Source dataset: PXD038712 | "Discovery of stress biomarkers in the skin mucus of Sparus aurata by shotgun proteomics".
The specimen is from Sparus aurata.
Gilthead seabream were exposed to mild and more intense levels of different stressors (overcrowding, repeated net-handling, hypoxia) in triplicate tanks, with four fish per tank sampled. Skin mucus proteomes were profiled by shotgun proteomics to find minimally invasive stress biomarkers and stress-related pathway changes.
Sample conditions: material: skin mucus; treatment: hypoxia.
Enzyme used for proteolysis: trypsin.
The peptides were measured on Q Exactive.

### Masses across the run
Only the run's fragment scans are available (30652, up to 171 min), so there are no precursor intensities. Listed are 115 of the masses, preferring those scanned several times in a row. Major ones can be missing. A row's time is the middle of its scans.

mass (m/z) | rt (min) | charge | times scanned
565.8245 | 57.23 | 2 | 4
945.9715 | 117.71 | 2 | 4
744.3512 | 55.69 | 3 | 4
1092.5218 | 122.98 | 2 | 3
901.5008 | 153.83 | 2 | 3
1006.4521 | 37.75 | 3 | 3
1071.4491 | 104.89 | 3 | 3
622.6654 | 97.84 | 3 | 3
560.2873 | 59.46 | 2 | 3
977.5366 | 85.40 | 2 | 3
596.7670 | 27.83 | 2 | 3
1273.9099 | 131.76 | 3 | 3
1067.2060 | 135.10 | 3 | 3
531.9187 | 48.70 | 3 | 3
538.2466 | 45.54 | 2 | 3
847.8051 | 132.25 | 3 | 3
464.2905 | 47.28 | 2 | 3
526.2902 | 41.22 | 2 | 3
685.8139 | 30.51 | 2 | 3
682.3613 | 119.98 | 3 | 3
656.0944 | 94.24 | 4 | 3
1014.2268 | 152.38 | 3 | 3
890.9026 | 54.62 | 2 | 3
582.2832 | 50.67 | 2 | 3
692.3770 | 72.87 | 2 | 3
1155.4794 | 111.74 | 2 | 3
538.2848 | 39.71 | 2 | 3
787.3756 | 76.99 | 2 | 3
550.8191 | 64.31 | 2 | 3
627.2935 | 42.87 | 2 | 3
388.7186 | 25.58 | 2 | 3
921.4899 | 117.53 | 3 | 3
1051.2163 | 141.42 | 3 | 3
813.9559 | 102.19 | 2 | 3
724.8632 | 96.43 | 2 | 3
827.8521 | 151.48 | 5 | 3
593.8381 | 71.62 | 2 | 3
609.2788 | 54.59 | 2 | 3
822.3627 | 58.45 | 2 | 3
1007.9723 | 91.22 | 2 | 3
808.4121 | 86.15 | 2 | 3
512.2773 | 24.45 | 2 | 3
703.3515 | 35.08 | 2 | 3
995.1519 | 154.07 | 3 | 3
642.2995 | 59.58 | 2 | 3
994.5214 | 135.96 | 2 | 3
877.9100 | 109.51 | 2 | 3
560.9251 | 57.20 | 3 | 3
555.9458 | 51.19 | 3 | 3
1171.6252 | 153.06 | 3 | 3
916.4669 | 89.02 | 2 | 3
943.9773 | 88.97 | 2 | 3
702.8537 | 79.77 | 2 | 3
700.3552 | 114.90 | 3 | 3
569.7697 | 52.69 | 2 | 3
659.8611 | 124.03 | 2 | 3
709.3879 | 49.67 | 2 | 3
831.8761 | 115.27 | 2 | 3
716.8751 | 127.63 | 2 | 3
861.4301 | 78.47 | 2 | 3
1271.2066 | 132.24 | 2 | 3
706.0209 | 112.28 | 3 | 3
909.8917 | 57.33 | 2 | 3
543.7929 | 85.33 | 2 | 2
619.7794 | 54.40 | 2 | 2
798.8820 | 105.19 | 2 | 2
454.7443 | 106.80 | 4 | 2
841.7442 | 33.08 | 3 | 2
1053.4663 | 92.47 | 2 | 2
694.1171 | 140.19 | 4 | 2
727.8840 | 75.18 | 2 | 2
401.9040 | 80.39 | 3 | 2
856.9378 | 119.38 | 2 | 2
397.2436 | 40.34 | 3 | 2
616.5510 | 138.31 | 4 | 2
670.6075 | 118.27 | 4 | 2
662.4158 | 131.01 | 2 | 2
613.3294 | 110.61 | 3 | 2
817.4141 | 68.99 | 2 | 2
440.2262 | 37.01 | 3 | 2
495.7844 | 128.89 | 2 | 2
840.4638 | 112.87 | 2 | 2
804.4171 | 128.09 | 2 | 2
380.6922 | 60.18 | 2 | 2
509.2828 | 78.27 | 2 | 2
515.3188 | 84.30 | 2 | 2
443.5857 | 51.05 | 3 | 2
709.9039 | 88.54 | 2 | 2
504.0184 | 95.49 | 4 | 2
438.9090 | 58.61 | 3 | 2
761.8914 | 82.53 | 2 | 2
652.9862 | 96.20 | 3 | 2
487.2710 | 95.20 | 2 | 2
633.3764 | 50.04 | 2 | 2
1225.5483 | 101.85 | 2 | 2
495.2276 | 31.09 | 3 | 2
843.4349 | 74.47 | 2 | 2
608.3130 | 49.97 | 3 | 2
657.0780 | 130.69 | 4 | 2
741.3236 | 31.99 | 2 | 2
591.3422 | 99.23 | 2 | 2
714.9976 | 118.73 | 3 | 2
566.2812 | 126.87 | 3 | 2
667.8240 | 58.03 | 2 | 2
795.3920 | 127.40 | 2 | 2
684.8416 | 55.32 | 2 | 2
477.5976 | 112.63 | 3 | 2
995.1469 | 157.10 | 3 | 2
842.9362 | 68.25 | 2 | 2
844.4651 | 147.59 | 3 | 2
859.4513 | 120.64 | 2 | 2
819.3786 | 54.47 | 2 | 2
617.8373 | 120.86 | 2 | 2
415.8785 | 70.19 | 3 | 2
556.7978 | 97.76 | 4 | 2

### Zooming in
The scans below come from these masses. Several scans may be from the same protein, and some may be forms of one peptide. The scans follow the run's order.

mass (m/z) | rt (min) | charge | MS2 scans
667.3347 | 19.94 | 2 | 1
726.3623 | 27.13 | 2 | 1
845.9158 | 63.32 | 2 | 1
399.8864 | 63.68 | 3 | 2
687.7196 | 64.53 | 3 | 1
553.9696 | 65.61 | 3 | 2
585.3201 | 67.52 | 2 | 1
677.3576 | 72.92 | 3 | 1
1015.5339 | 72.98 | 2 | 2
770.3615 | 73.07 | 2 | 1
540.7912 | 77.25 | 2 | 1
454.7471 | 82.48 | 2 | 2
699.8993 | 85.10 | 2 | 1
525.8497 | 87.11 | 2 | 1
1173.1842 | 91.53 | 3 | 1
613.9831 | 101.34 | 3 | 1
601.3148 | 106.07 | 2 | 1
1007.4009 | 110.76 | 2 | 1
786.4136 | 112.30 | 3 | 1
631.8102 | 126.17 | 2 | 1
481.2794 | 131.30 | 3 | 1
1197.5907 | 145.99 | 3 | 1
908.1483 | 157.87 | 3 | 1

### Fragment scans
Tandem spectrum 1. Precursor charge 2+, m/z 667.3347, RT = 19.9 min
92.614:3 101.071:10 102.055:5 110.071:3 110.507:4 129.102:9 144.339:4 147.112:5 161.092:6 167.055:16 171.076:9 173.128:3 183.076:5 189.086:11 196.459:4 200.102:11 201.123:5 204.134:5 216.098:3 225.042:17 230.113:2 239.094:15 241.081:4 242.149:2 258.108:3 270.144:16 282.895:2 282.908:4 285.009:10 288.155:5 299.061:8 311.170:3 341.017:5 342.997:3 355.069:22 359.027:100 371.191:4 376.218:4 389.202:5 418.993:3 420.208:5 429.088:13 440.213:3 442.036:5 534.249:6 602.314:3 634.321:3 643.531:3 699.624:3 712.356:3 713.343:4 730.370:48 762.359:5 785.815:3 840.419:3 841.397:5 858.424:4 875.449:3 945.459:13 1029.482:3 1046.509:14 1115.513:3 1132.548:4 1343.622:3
Candidate: TSVTSQPVNSEGK - 99%
Peak identities:
m/z 147.11: y1
m/z 204.13: y2
m/z 420.21: y4
m/z 534.25: y5
m/z 730.37: y7
m/z 858.42: y8
m/z 945.46: y9
m/z 1046.51: y10
m/z 189.09: b2
m/z 288.16: b3
m/z 389.20: b4
m/z 129.10: y1-H2O
m/z 712.36: y7-H2O
m/z 713.34: y7-NH3
m/z 840.42: y8-H2O
m/z 841.40: y8-NH3
m/z 1029.48: y10-NH3
m/z 171.08: b2-H2O
m/z 270.14: b3-H2O
m/z 371.19: b4-H2O
m/z 161.09: a2
m/z 311.17: PVN internal
m/z 101.07: immonium Q
m/z 102.06: immonium E

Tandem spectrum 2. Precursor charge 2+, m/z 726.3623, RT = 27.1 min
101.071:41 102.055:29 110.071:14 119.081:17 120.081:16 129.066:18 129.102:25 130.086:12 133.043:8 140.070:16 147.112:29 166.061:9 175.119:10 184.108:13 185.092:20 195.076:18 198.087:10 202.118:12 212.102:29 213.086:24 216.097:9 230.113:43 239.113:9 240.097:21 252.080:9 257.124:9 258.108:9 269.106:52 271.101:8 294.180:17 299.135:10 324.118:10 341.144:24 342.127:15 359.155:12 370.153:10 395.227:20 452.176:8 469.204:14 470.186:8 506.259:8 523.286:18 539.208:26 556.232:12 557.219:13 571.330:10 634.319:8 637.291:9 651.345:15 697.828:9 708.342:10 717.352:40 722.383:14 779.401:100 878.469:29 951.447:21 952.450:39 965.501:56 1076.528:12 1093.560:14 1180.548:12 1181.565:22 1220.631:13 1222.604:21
Candidate: QTEQSVGAQQTFK - 99%
Peak identities:
m/z 147.11: y1
m/z 294.18: y2
m/z 395.23: y3
m/z 523.29: y4
m/z 651.35: y5
m/z 722.38: y6
m/z 779.40: y7
m/z 878.47: y8
m/z 965.50: y9
m/z 1093.56: y10
m/z 1222.60: y11
m/z 230.11: b2
m/z 359.16: b3
m/z 129.10: y1-H2O
m/z 130.09: y1-NH3
m/z 506.26: y4-NH3
m/z 634.32: y5-NH3
m/z 1076.53: y10-NH3
m/z 212.10: b2-H2O
m/z 213.09: b2-NH3
m/z 341.14: b3-H2O
m/z 342.13: b3-NH3
m/z 469.20: b4-H2O
m/z 470.19: b4-NH3
m/z 556.23: b5-H2O
m/z 557.22: b5-NH3
m/z 101.07: a1
m/z 202.12: a2
m/z 717.35: precursor-H2O^2+
m/z 129.07: GA internal
m/z 198.09: QS-H2O internal
m/z 216.10: QS internal
m/z 240.10: EQ-H2O internal
m/z 257.12: QQ internal
m/z 258.11: EQ internal
m/z 102.06: immonium E
m/z 120.08: immonium F

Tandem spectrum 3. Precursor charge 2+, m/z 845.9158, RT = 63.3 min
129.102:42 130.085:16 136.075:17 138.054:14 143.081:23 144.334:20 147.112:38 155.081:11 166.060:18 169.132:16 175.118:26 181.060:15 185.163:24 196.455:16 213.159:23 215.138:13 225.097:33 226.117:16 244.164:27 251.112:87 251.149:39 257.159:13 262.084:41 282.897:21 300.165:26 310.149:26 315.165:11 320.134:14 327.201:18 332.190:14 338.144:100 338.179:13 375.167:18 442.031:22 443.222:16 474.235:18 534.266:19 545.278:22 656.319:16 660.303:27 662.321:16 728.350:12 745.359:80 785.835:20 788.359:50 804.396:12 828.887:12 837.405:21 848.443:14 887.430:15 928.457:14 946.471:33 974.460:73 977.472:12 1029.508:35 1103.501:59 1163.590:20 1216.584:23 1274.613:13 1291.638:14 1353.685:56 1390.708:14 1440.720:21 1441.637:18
Candidate: [Acetyl]-AHSPVQGNLPGMQNAK - 90%
Peak identities:
m/z 147.11: y1
m/z 332.19: y3
m/z 745.36: y7
m/z 1029.51: y10
m/z 1353.69: y13
m/z 1440.72: y14
m/z 251.11: b2
m/z 338.14: b3
m/z 534.27: b5
m/z 662.32: b6
m/z 946.47: b9
m/z 129.10: y1-H2O
m/z 130.09: y1-NH3
m/z 315.17: y3-NH3
m/z 443.22: y4-NH3
m/z 320.13: b3-H2O
m/z 928.46: b9-H2O
m/z 310.15: a3
m/z 837.41: precursor-NH3^2+

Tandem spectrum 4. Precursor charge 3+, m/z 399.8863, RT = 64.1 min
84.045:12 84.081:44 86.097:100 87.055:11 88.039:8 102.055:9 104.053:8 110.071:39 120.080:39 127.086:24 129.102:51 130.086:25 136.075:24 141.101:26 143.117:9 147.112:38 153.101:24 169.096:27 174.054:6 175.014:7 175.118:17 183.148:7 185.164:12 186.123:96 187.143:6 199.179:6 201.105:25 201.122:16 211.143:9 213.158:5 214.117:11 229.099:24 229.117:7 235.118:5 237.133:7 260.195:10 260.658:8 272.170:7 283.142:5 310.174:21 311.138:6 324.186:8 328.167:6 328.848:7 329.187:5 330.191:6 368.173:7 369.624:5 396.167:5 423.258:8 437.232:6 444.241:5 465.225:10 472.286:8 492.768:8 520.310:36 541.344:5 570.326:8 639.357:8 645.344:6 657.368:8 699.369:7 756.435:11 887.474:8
Candidate: NVPMVHPLYK - 99%
Peak identities:
m/z 147.11: y1
m/z 310.17: y2
m/z 423.26: y3
m/z 520.31: y4
m/z 260.66: y4^2+
m/z 657.37: y5
m/z 329.19: y5^2+
m/z 756.44: y6
m/z 887.47: y7
m/z 444.24: y7^2+
m/z 492.77: y8^2+
m/z 328.85: y8^3+
m/z 214.12: b2
m/z 129.10: y1-H2O
m/z 130.09: y1-NH3
m/z 87.06: a1
m/z 186.12: a2
m/z 183.15: PL-CO internal
m/z 201.11: PM-CO internal
m/z 211.14: PL internal
m/z 229.10: PM internal
m/z 235.12: HP internal
m/z 237.13: VH internal
m/z 328.17: VPM internal
m/z 368.17: MVH internal
m/z 465.23: PMVH internal
m/z 84.08: immonium K-NH3
m/z 86.10: immonium L/I
m/z 104.05: immonium M
m/z 110.07: immonium H
m/z 136.08: immonium Y

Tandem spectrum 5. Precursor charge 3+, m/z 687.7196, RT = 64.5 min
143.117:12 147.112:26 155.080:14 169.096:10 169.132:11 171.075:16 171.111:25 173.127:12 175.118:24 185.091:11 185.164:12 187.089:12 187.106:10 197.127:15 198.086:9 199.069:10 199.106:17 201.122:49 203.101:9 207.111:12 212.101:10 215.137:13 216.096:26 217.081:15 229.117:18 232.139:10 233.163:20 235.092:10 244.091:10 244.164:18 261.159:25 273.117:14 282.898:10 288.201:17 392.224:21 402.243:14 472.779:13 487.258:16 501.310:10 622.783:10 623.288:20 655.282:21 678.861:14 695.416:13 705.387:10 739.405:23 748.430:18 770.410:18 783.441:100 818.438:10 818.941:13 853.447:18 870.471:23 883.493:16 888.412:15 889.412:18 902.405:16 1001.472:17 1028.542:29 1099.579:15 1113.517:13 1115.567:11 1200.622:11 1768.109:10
Candidate: TPVKPPQITAGTSPGQVAVGR - 99%
Peak identities:
m/z 175.12: y1
m/z 232.14: y2
m/z 402.24: y4
m/z 501.31: y5
m/z 783.44: y8
m/z 392.22: y8^2+
m/z 870.47: y9
m/z 1028.54: y11
m/z 1099.58: y12
m/z 1200.62: y13
m/z 818.44: y17^2+
m/z 199.11: b2
m/z 748.43: b7
m/z 853.45: y9-NH3
m/z 472.78: b9-H2O^2+
m/z 171.11: a2
m/z 818.94: y17^2+ iso1

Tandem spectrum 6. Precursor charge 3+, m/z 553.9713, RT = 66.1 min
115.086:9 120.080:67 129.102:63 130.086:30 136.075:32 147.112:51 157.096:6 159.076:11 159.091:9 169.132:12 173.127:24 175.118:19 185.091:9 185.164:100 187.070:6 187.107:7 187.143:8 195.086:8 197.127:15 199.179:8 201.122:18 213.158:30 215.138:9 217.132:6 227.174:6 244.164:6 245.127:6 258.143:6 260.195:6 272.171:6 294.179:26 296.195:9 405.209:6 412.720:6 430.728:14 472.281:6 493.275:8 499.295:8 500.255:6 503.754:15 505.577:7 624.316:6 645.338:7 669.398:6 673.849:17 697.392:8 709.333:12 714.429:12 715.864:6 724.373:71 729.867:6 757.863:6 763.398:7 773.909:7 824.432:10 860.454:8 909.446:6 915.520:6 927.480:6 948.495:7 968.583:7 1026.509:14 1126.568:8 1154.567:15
Candidate: LVTGANRPVQMAQFK - 99%
Peak identities:
m/z 147.11: y1
m/z 294.18: y2
m/z 493.28: y4
m/z 624.32: y5
m/z 948.50: y8
m/z 645.34: y11^2+
m/z 673.85: y12^2+
m/z 724.37: y13^2+
m/z 773.91: y14^2+
m/z 213.16: b2
m/z 129.10: y1-H2O
m/z 130.09: y1-NH3
m/z 405.21: y3-NH3
m/z 715.86: y13-NH3^2+
m/z 296.20: b3-H2O
m/z 185.16: a2
m/z 159.08: TG internal
m/z 169.13: PV-CO internal
m/z 173.13: VT-CO internal
m/z 197.13: PV internal
m/z 201.12: VT internal
m/z 258.14: VTG internal
m/z 120.08: immonium F

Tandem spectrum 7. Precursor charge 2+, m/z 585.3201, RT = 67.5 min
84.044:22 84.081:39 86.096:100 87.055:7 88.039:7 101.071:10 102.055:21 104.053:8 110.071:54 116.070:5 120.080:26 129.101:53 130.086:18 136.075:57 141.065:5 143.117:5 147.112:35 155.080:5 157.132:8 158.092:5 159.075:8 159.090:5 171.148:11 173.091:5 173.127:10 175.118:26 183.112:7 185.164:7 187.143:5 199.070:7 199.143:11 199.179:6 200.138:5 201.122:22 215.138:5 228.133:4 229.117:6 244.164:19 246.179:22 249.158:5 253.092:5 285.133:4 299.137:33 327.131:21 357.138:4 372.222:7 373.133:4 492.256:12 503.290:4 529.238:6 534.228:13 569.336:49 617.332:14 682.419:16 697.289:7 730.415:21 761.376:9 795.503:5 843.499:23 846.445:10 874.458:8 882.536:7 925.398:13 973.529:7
Candidate: YYIINTVQR - 99%
Peak identities:
m/z 175.12: y1
m/z 503.29: y4
m/z 617.33: y5
m/z 730.42: y6
m/z 843.50: y7
m/z 327.13: b2
m/z 158.09: y1-NH3
m/z 299.14: a2
m/z 84.04: immonium Q-NH3
m/z 86.10: immonium L/I
m/z 87.06: immonium N
m/z 101.07: immonium Q
m/z 136.08: immonium Y

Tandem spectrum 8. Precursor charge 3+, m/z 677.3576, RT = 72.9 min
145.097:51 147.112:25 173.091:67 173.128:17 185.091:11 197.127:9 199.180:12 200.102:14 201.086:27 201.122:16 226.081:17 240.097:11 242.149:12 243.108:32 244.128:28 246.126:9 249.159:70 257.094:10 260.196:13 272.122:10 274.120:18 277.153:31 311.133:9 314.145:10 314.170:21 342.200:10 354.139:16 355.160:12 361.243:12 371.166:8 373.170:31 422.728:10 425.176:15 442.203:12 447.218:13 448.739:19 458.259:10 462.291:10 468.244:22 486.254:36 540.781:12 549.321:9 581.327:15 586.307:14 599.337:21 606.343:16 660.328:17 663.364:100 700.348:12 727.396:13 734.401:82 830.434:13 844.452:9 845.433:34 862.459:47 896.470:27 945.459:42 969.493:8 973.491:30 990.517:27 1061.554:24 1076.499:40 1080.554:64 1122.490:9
Candidate: TAAELLQNQAQQAGGSTTLK - 99%
Peak identities:
m/z 147.11: y1
m/z 260.20: y2
m/z 361.24: y3
m/z 462.29: y4
m/z 549.32: y5
m/z 606.34: y6
m/z 663.36: y7
m/z 734.40: y8
m/z 862.46: y9
m/z 990.52: y10
m/z 1061.55: y11
m/z 173.09: b2
m/z 244.13: b3
m/z 373.17: b4
m/z 486.25: b5
m/z 599.34: b6
m/z 727.40: b7
m/z 969.49: b9
m/z 844.45: y9-H2O
m/z 845.43: y9-NH3
m/z 422.73: y9-H2O^2+
m/z 973.49: y10-NH3
m/z 586.31: y12-H2O^2+
m/z 355.16: b4-H2O
m/z 468.24: b5-H2O
m/z 581.33: b6-H2O
m/z 145.10: a2
m/z 458.26: a5
m/z 200.10: QA internal
m/z 201.09: AE internal
m/z 242.15: LQ internal
m/z 243.11: QN internal
m/z 272.12: AAE internal
m/z 314.15: NQA internal
m/z 314.17: AEL internal
m/z 371.17: QNQ internal
m/z 442.20: QNQA internal

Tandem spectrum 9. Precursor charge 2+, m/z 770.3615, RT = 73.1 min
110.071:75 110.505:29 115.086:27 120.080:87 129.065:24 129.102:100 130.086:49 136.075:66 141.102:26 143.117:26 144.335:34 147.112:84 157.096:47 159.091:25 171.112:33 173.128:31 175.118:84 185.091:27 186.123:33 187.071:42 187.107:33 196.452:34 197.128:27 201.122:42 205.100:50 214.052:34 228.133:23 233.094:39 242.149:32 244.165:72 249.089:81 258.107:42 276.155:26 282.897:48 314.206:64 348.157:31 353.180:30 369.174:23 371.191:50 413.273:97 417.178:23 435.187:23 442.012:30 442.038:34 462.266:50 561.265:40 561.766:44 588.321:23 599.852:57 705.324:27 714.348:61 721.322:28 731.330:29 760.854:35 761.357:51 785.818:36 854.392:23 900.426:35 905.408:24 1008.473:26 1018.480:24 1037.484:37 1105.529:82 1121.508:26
Candidate: TM[Oxidation]VSPPSSFSQPMK - 90%
Peak identities:
m/z 147.11: y1
m/z 1008.47: y9
m/z 1105.53: y10
m/z 249.09: b2
m/z 348.16: b3
m/z 435.19: b4
m/z 129.10: y1-H2O
m/z 130.09: y1-NH3
m/z 185.09: b2-CH4SO
m/z 417.18: b4-H2O
m/z 761.36: precursor-H2O^2+
m/z 120.08: immonium F
Further peaks fit a co-eluting peptide: EQIMHWHDSLSR, charge 2, m/z 769.86; its peaks: y1 175.12, b2 258.11, b3 371.19, y4 462.27, y6 714.35, y7 900.43, y8 1037.48

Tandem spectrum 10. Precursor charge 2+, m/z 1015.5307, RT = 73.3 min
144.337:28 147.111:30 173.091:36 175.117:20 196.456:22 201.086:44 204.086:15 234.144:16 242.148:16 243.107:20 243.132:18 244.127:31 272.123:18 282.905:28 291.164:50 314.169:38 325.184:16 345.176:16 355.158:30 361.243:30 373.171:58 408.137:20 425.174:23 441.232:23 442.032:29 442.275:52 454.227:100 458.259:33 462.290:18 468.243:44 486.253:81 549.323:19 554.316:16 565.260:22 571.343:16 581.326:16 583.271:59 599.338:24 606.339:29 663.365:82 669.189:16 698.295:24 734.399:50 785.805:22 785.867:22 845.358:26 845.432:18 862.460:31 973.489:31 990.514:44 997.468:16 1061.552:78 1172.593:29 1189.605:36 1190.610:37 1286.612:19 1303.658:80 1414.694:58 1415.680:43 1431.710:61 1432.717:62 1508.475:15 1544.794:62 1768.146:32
Same neutral mass as scan 8, at another charge and at about the same time. Shared peaks include that scan's y4, y5, y6, y7, y8, y9, y10 and y11.
Candidate: TAAELLQNQAQQAGGSTTLK - 99%
Peak identities:
m/z 147.11: y1
m/z 361.24: y3
m/z 462.29: y4
m/z 549.32: y5
m/z 606.34: y6
m/z 663.37: y7
m/z 734.40: y8
m/z 862.46: y9
m/z 990.51: y10
m/z 1061.55: y11
m/z 1189.61: y12
m/z 1303.66: y13
m/z 1431.71: y14
m/z 1544.79: y15
m/z 173.09: b2
m/z 244.13: b3
m/z 373.17: b4
m/z 486.25: b5
m/z 599.34: b6
m/z 845.43: y9-NH3
m/z 973.49: y10-NH3
m/z 1172.59: y12-NH3
m/z 1414.69: y14-NH3
m/z 355.16: b4-H2O
m/z 468.24: b5-H2O
m/z 581.33: b6-H2O
m/z 345.18: a4
m/z 458.26: a5
m/z 571.34: a6
m/z 201.09: AE internal
m/z 242.15: LQ internal
m/z 243.11: QN internal
m/z 243.13: EL internal
m/z 272.12: AAE internal
m/z 314.17: AEL internal
m/z 1190.61: y12 iso1
m/z 1432.72: y14 iso1

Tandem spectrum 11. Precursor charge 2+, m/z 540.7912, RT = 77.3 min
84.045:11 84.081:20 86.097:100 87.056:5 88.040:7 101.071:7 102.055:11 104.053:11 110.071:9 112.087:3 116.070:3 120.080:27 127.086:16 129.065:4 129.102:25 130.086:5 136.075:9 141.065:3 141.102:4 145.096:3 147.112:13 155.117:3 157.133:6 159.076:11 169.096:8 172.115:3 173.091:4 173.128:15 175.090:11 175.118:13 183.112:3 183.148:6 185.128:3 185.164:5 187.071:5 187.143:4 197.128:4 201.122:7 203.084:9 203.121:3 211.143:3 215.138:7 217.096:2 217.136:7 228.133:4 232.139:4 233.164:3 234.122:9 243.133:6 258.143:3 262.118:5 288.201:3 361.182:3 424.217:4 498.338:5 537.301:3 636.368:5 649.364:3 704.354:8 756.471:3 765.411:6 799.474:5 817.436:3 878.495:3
Candidate: AMIEVINYK - 99%
Peak identities:
m/z 147.11: y1
m/z 424.22: y3
m/z 537.30: y4
m/z 636.37: y5
m/z 765.41: y6
m/z 878.50: y7
m/z 203.08: b2
m/z 129.10: y1-H2O
m/z 130.09: y1-NH3
m/z 175.09: a2
m/z 84.05: immonium E-H2O
m/z 84.08: immonium K-NH3
m/z 86.10: immonium L/I
m/z 87.06: immonium N
m/z 102.06: immonium E
m/z 104.05: immonium M
m/z 136.08: immonium Y

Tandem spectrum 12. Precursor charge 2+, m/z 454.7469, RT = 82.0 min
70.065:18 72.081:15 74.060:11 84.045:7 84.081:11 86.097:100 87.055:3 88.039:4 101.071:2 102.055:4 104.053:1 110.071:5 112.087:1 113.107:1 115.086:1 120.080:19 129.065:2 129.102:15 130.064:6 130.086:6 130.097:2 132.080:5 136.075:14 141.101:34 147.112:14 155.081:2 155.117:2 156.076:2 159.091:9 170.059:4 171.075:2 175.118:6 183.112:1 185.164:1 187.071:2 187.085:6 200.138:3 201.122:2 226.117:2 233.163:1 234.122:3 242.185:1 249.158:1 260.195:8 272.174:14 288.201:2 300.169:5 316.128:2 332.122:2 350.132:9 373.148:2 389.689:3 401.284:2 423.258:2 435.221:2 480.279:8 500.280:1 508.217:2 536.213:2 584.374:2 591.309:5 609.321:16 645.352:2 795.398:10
Candidate: LWEGYLK - 99%
Peak identities:
m/z 147.11: y1
m/z 260.20: y2
m/z 423.26: y3
m/z 480.28: y4
m/z 609.32: y5
m/z 795.40: y6
m/z 300.17: b2
m/z 129.10: y1-H2O
m/z 130.09: y1-NH3
m/z 242.19: y2-H2O
m/z 591.31: y5-H2O
m/z 389.69: y6-NH3^2+
m/z 272.17: a2
m/z 187.07: EG internal
m/z 316.13: WE internal
m/z 332.12: EGY-H2O internal
m/z 350.13: EGY internal
m/z 373.15: WEG internal
m/z 536.21: WEGY internal
m/z 84.05: immonium E-H2O
m/z 84.08: immonium K-NH3
m/z 86.10: immonium L/I
m/z 102.06: immonium E
m/z 136.08: immonium Y
m/z 159.09: immonium W

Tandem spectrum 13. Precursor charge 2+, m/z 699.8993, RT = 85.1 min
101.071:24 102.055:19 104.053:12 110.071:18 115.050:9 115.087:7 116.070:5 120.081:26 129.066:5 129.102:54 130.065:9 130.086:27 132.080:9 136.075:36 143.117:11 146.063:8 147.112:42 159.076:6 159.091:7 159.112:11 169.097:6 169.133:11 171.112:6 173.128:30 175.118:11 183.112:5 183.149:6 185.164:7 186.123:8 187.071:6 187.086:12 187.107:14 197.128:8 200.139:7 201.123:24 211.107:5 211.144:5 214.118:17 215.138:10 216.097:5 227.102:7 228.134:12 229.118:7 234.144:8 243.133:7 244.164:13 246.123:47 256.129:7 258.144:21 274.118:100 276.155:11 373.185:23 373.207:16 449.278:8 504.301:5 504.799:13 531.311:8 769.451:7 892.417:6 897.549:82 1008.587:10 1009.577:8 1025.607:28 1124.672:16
Candidate: SWVQPLRPLSSK selected as M+1 - 99%
Peak identities:
m/z 147.11: y1
m/z 234.14: y2
m/z 531.31: y5
m/z 897.55: y8
m/z 449.28: y8^2+
m/z 1025.61: y9
m/z 1124.67: y10
m/z 274.12: b2
m/z 373.19: b3
m/z 129.10: y1-H2O
m/z 130.09: y1-NH3
m/z 1008.59: y9-NH3
m/z 504.30: y9-H2O^2+
m/z 504.80: y9-NH3^2+
m/z 246.12: a2
m/z 173.13: LS-CO internal
m/z 183.11: LS-H2O internal
m/z 183.15: PL-CO internal
m/z 200.14: VQ-CO internal
m/z 201.12: LS internal
m/z 211.14: PL internal
m/z 228.13: VQ internal
m/z 101.07: immonium Q
m/z 159.09: immonium W

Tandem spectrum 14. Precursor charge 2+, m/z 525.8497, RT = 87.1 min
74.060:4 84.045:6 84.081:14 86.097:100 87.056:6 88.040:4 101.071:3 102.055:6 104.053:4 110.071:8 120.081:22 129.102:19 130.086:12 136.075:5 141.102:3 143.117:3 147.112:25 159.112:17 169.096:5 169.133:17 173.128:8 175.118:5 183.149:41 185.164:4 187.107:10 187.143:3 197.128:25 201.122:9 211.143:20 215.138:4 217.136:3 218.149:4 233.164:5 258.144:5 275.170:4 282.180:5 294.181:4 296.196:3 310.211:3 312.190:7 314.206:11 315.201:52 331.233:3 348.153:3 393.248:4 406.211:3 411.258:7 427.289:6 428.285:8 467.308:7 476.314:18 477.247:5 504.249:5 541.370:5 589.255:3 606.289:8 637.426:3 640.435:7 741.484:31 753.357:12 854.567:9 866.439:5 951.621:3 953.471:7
Candidate: VPITVIIPAK - 99%
Peak identities:
m/z 147.11: y1
m/z 218.15: y2
m/z 315.20: y3
m/z 428.29: y4
m/z 541.37: y5
m/z 640.44: y6
m/z 741.48: y7
m/z 854.57: y8
m/z 951.62: y9
m/z 476.31: y9^2+
m/z 197.13: b2
m/z 310.21: b3
m/z 411.26: b4
m/z 129.10: y1-H2O
m/z 130.09: y1-NH3
m/z 201.12: y2-NH3
m/z 467.31: y9-H2O^2+
m/z 393.25: b4-H2O
m/z 169.13: a2
m/z 141.10: PA-CO internal
m/z 169.10: PA internal
m/z 183.15: PI-CO internal
m/z 187.14: IT-CO internal
m/z 211.14: PI internal
m/z 215.14: IT internal
m/z 282.18: IPA internal
m/z 294.18: PIT-H2O internal
m/z 296.20: ITV-H2O internal
m/z 312.19: PIT internal
m/z 314.21: ITV internal
m/z 427.29: ITVI internal
m/z 637.43: PITVII internal
m/z 74.06: immonium T
m/z 84.08: immonium K-NH3
m/z 86.10: immonium L/I
Further peaks fit a co-eluting peptide: VSLFEAMQK, charge 2, m/z 526.78; its peaks: b2 187.11, y2 275.17, y3 406.21, y4 477.25, y5 606.29, y6 753.36, y7 866.44, y8 953.47

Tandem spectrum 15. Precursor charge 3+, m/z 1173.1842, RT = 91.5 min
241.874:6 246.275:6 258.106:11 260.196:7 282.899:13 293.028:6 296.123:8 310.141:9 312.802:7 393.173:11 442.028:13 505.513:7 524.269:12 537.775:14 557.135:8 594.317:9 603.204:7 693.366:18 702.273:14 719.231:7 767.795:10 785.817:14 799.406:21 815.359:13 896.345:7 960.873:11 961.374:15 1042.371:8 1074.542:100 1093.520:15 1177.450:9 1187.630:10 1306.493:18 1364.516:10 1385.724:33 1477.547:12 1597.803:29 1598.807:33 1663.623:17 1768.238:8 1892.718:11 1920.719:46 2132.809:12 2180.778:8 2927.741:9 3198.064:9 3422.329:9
Candidate: SSEEEGRGESEEGGGGEAGEPDPTLPC[Carbamidomethyl]TEDVILK - 90%
Peak identities:
m/z 260.20: y2
m/z 1074.54: y9
m/z 537.78: y9^2+
m/z 1187.63: y10
m/z 594.32: y10^2+
m/z 1385.72: y12
m/z 693.37: y12^2+
m/z 1597.80: y14
m/z 799.41: y14^2+
m/z 961.37: b9
m/z 1177.45: b11
m/z 1306.49: b12
m/z 1477.55: b15
m/z 767.80: b16^2+
m/z 1663.62: b17
m/z 896.35: b19^2+
m/z 1920.72: b20
m/z 960.87: b20^2+
m/z 2132.81: b22
m/z 1892.72: a20
m/z 258.11: GEA internal
m/z 524.27: PDPTL internal
m/z 603.20: PC[Carbamidomethyl]TED internal
m/z 702.27: PC[Carbamidomethyl]TEDV internal
m/z 1598.81: y14 iso1

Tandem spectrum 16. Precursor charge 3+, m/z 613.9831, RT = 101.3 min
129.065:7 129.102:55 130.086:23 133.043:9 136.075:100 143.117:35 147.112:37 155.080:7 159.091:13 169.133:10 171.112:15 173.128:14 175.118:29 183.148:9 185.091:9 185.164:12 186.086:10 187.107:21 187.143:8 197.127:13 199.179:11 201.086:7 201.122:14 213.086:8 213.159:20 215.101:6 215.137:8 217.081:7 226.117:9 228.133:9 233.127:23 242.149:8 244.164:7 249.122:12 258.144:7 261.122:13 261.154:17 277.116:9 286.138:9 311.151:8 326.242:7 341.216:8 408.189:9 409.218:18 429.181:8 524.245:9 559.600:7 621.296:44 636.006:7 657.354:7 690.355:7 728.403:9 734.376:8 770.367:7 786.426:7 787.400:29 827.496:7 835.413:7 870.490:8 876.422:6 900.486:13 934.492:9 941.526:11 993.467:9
Candidate: GLLQNDHQSLLPDYAR - 99%
Peak identities:
m/z 175.12: y1
m/z 409.22: y3
m/z 524.25: y4
m/z 621.30: y5
m/z 311.15: y5^2+
m/z 734.38: y6
m/z 934.49: y8
m/z 835.41: y14^2+
m/z 171.11: b2
m/z 993.47: b9
m/z 143.12: a2
m/z 136.08: immonium Y

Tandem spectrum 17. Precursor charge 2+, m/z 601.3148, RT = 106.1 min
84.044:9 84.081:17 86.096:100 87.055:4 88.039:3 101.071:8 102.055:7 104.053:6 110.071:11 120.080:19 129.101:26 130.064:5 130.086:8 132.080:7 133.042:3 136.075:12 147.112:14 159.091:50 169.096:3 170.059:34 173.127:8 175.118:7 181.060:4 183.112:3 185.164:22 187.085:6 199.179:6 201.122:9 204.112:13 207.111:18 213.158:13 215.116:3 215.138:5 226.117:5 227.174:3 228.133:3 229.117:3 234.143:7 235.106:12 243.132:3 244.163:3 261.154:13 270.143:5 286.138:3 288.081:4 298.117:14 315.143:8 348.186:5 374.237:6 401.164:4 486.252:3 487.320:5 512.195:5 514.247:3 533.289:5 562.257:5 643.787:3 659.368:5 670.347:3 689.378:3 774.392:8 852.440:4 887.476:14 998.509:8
Candidate: WQLDGDLLNK - 99%
Peak identities:
m/z 147.11: y1
m/z 261.15: y2
m/z 374.24: y3
m/z 487.32: y4
m/z 659.37: y6
m/z 774.39: y7
m/z 887.48: y8
m/z 315.14: b2
m/z 129.10: y1-H2O
m/z 130.09: y1-NH3
m/z 998.51: y9-NH3
m/z 298.12: b2-NH3
m/z 199.18: LL-CO internal
m/z 201.12: LD-CO internal
m/z 227.17: LL internal
m/z 228.13: LN internal
m/z 229.12: LD internal
m/z 286.14: LDG internal
m/z 288.08: DGD internal
m/z 401.16: LDGD internal
m/z 84.04: immonium Q-NH3
m/z 84.08: immonium K-NH3
m/z 86.10: immonium L/I
m/z 87.06: immonium N
m/z 88.04: immonium D
m/z 101.07: immonium Q
m/z 159.09: immonium W

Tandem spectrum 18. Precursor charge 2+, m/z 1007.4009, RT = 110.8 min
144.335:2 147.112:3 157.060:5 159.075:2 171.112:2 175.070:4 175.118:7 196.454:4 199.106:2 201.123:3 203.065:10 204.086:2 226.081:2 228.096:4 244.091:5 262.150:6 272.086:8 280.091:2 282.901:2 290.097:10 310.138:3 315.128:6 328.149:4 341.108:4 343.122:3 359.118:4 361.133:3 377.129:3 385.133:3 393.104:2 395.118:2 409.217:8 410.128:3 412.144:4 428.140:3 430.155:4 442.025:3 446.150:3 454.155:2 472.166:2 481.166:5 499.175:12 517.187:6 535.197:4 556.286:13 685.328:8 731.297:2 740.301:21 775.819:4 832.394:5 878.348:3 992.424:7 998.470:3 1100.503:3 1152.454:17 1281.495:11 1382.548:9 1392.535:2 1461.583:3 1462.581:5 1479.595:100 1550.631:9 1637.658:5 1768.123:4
Candidate: SDSSSAPTEC[Carbamidomethyl]C[Carbamidomethyl]FEFFSR - 99%
Peak identities:
m/z 175.12: y1
m/z 262.15: y2
m/z 409.22: y3
m/z 556.29: y4
m/z 685.33: y5
m/z 832.39: y6
m/z 992.42: y7
m/z 1152.45: y8
m/z 1281.50: y9
m/z 1382.55: y10
m/z 1479.60: y11
m/z 740.30: y11^2+
m/z 1550.63: y12
m/z 775.82: y12^2+
m/z 1637.66: y13
m/z 203.07: b2
m/z 290.10: b3
m/z 377.13: b4
m/z 535.20: b6
m/z 1461.58: y11-H2O
m/z 1462.58: y11-NH3
m/z 731.30: y11-H2O^2+
m/z 272.09: b3-H2O
m/z 359.12: b4-H2O
m/z 446.15: b5-H2O
m/z 517.19: b6-H2O
m/z 175.07: a2
m/z 159.08: SA internal
m/z 171.11: PT-CO internal
m/z 199.11: PT internal
m/z 310.14: PTE-H2O internal
m/z 328.15: PTE internal

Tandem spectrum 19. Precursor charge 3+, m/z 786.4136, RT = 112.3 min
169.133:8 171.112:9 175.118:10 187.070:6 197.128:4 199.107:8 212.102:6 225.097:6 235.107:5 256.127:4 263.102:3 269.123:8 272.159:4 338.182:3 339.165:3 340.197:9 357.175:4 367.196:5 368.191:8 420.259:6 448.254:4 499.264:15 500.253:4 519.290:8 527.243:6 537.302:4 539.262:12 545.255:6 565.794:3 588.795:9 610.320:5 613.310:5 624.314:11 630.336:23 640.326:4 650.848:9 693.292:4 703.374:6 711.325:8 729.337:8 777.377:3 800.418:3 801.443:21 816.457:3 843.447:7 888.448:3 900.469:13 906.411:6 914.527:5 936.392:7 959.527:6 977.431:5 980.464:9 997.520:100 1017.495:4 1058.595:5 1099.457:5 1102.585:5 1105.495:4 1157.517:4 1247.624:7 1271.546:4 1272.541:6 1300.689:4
Candidate: TPSASTPSPPGPVAIPGGGVPLNMR - 90%
Peak identities:
m/z 175.12: y1
m/z 630.34: y5
m/z 843.45: y8
m/z 900.47: y9
m/z 997.52: y10
m/z 499.26: y10^2+
m/z 199.11: b2
m/z 357.18: b4
m/z 545.26: b6
m/z 729.34: b8
m/z 980.46: b11
m/z 1247.62: b14
m/z 613.31: y5-NH3
m/z 339.17: b4-H2O
m/z 527.24: b6-H2O
m/z 711.33: b8-H2O
m/z 171.11: a2
m/z 169.13: PV-CO internal
m/z 197.13: PV internal
m/z 212.10: PGG internal
m/z 256.13: PSA internal
m/z 269.12: PGGG internal
m/z 368.19: PGGGV internal
m/z 448.25: PPGPV internal
m/z 519.29: PPGPVA internal
Further peaks fit a co-eluting peptide: GLTPTGMLPSGVLSGGK, charge 2, m/z 786.43; its peaks: b3 272.16, y9 801.44, y10 914.53, y12 1102.59, y14 1300.69

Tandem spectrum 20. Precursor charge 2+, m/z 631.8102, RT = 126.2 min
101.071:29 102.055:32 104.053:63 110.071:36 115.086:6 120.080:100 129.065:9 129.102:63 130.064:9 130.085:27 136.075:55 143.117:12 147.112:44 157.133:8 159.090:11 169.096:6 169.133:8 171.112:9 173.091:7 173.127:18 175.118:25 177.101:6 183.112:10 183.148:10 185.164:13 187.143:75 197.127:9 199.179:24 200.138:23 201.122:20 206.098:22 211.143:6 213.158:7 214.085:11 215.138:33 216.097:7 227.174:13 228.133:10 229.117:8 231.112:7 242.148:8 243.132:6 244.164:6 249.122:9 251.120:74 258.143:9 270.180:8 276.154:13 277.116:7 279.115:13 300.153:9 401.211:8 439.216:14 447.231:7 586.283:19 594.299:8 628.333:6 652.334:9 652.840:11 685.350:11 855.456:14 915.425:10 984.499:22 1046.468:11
Candidate: MFEGLVFYEK - 99%
Peak identities:
m/z 147.11: y1
m/z 276.15: y2
m/z 439.22: y3
m/z 586.28: y4
m/z 685.35: y5
m/z 855.46: y7
m/z 984.50: y8
m/z 279.12: b2
m/z 129.10: y1-H2O
m/z 130.09: y1-NH3
m/z 258.14: y2-H2O
m/z 251.12: a2
m/z 270.18: GLV internal
m/z 300.15: EGL internal
m/z 102.06: immonium E
m/z 104.05: immonium M
m/z 120.08: immonium F
m/z 136.08: immonium Y

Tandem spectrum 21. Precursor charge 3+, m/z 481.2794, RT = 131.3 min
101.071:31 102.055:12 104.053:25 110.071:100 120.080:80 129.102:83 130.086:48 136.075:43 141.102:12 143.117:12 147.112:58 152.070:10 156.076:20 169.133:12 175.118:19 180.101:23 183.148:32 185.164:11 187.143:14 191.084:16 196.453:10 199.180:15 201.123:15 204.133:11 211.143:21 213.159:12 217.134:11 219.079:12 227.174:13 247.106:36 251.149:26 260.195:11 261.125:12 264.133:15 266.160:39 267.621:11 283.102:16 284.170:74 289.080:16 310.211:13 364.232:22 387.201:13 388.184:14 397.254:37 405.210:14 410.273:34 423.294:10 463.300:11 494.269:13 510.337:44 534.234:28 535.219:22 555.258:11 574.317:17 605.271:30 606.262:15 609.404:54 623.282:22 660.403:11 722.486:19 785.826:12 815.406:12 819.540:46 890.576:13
Candidate: QYLM[Oxidation]APLVLLHK - 99%
Peak identities:
m/z 147.11: y1
m/z 284.17: y2
m/z 397.25: y3
m/z 510.34: y4
m/z 609.40: y5
m/z 722.49: y6
m/z 819.54: y7
m/z 410.27: y7^2+
m/z 890.58: y8
m/z 405.21: b3
m/z 623.28: b5
m/z 129.10: y1-H2O
m/z 130.09: y1-NH3
m/z 266.16: y2-H2O
m/z 387.20: b3-H2O
m/z 388.18: b3-NH3
m/z 534.23: b4-H2O
m/z 535.22: b4-NH3
m/z 605.27: b5-H2O
m/z 815.41: b7-H2O
m/z 101.07: a1
m/z 264.13: a2
m/z 183.15: PL-CO internal
m/z 185.16: LV-CO internal
m/z 191.08: M[Oxidation]A-CO internal
m/z 199.18: LL-CO internal
m/z 211.14: PL internal
m/z 213.16: LV internal
m/z 219.08: M[Oxidation]A internal
m/z 227.17: LL internal
m/z 251.15: LH internal
m/z 261.13: LM[Oxidation] internal
m/z 310.21: PLV internal
m/z 364.23: LLH internal
m/z 423.29: PLVL internal
m/z 463.30: VLLH internal
m/z 104.05: immonium M
m/z 110.07: immonium H
m/z 136.08: immonium Y

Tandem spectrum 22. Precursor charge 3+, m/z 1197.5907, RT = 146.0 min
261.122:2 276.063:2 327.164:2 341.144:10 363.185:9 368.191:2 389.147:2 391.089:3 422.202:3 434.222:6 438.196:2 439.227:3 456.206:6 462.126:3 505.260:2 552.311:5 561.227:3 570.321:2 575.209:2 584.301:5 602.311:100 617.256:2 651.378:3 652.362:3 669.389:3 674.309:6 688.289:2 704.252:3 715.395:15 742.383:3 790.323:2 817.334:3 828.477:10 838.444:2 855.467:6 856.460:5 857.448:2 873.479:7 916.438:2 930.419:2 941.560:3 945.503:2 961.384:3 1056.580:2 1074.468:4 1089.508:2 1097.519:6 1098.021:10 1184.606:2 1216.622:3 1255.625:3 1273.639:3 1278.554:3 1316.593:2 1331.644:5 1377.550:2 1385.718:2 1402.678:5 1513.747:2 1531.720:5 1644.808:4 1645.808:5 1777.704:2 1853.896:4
Candidate: no reliable match

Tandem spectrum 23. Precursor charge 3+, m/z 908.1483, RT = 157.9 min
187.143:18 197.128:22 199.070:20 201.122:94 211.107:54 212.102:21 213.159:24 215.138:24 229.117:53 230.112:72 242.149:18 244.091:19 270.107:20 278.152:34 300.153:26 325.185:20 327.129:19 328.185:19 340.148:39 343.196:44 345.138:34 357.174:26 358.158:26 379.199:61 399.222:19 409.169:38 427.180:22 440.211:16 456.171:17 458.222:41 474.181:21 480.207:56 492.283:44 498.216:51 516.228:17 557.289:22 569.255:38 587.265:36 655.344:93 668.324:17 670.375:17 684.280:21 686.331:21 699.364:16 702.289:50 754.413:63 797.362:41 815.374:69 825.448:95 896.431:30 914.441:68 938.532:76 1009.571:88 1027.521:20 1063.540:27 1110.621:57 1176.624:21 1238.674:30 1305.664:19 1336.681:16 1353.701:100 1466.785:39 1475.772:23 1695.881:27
Candidate: EVESAADIVITQIDQTALAVYLTMK - 99%
Peak identities:
m/z 278.15: y2
m/z 379.20: y3
m/z 492.28: y4
m/z 655.34: y5
m/z 754.41: y6
m/z 825.45: y7
m/z 938.53: y8
m/z 1009.57: y9
m/z 1110.62: y10
m/z 1238.67: y11
m/z 1353.70: y12
m/z 1466.79: y13
m/z 1695.88: y15
m/z 229.12: b2
m/z 358.16: b3
m/z 516.23: b5
m/z 587.27: b6
m/z 702.29: b7
m/z 815.37: b8
m/z 914.44: b9
m/z 1027.52: b10
m/z 1336.68: y12-NH3
m/z 211.11: b2-H2O
m/z 340.15: b3-H2O
m/z 427.18: b4-H2O
m/z 498.22: b5-H2O
m/z 569.26: b6-H2O
m/z 684.28: b7-H2O
m/z 797.36: b8-H2O
m/z 896.43: b9-H2O
m/z 201.12: a2
m/z 187.14: IT-CO internal
m/z 197.13: IT-H2O internal
m/z 212.10: TQ-H2O internal
m/z 213.16: IV internal
m/z 215.14: IT internal
m/z 230.11: TQ internal
m/z 242.15: QI internal
m/z 244.09: DQ internal
m/z 300.15: ADI internal
m/z 325.19: ITQ-H2O internal
m/z 327.13: DQT-H2O internal
m/z 328.19: DIV internal
m/z 343.20: ITQ internal
m/z 345.14: DQT internal
m/z 357.17: QID internal
m/z 399.22: ADIV internal
m/z 458.22: TQID internal

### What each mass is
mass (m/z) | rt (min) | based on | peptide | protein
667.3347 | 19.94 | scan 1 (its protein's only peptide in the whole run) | TSVTSQPVNSEGK | SMCHD1 (rests on one peptide)
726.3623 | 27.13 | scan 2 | QTEQSVGAQQTFK | Spau-UAA
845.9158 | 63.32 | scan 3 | [Acetyl]-AHSPVQGNLPGMQNAK | stk24b
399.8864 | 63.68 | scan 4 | NVPMVHPLYK | Arachidonate 12-lipoxygenase, 12R-type-like (A0A671WZH0)
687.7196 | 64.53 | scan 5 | TPVKPPQITAGTSPGQVAVGR | WDR91
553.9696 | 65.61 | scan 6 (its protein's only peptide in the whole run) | LVTGANRPVQMAQFK | MICU2 (rests on one peptide)
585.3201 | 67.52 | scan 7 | YYIINTVQR | WDR91
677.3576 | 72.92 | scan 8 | TAAELLQNQAQQAGGSTTLK | NKRF
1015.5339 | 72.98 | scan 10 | TAAELLQNQAQQAGGSTTLK | NKRF
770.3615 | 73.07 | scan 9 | TM[Oxidation]VSPPSSFSQPMK | zyx
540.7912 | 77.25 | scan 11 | AMIEVINYK | TPP2
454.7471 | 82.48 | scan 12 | LWEGYLK | Glutathione S-transferase rho (A0A671U4W1)
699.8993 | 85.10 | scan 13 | SWVQPLRPLSSK selected as M+1 | TPP2
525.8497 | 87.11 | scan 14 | VPITVIIPAK | TPP2
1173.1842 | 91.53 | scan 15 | SSEEEGRGESEEGGGGEAGEPDPTLPC[Carbamidomethyl]TEDVILK | GIT1
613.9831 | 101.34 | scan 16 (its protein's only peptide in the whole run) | GLLQNDHQSLLPDYAR | Si:ch211-76l23.4 (A0A671X6P1) (rests on one peptide)
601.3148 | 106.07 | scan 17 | WQLDGDLLNK | PSMD6
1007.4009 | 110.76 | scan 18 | SDSSSAPTEC[Carbamidomethyl]C[Carbamidomethyl]FEFFSR | C-C motif chemokine (A0A671X5H0)
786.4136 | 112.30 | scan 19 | TPSASTPSPPGPVAIPGGGVPLNMR | zyx
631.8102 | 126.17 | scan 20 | MFEGLVFYEK | Glutathione S-transferase rho (A0A671U4W1)
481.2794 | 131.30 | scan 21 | QYLM[Oxidation]APLVLLHK | Arachidonate 12-lipoxygenase, 12R-type-like (A0A671WZH0)
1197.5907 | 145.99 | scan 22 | not assigned | -
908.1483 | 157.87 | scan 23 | EVESAADIVITQIDQTALAVYLTMK | TPP2

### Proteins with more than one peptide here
- Scans 4 and 21: 2 peptides of Arachidonate 12-lipoxygenase, 12R-type-like (LOC115592157, A0A671WZH0). These scans cover residues 303-314 and 385-394 of its 670 residues.
- Scans 5 and 7: 2 peptides of WD repeat-containing protein 91 (WDR91, A0A671VCJ1). These scans cover residues 94-102 and 265-285 of its 732 residues.
- Scans 9 and 19: 2 peptides of Zyxin (zyx, A0A671WFN3). These scans cover residues 366-404 of its 626 residues.
- Scans 11, 13, 14 and 23: 4 peptides of Tripeptidyl-peptidase 2 (TPP2, A0A671TKE1). These scans cover residues 313-321, 630-639, 793-804 and 1089-1113 of its 1335 residues.
- Scans 12 and 20: 2 peptides of Glutathione S-transferase rho (LOC115578778, A0A671U4W1). These scans cover residues 103-112 and 146-152 of its 226 residues.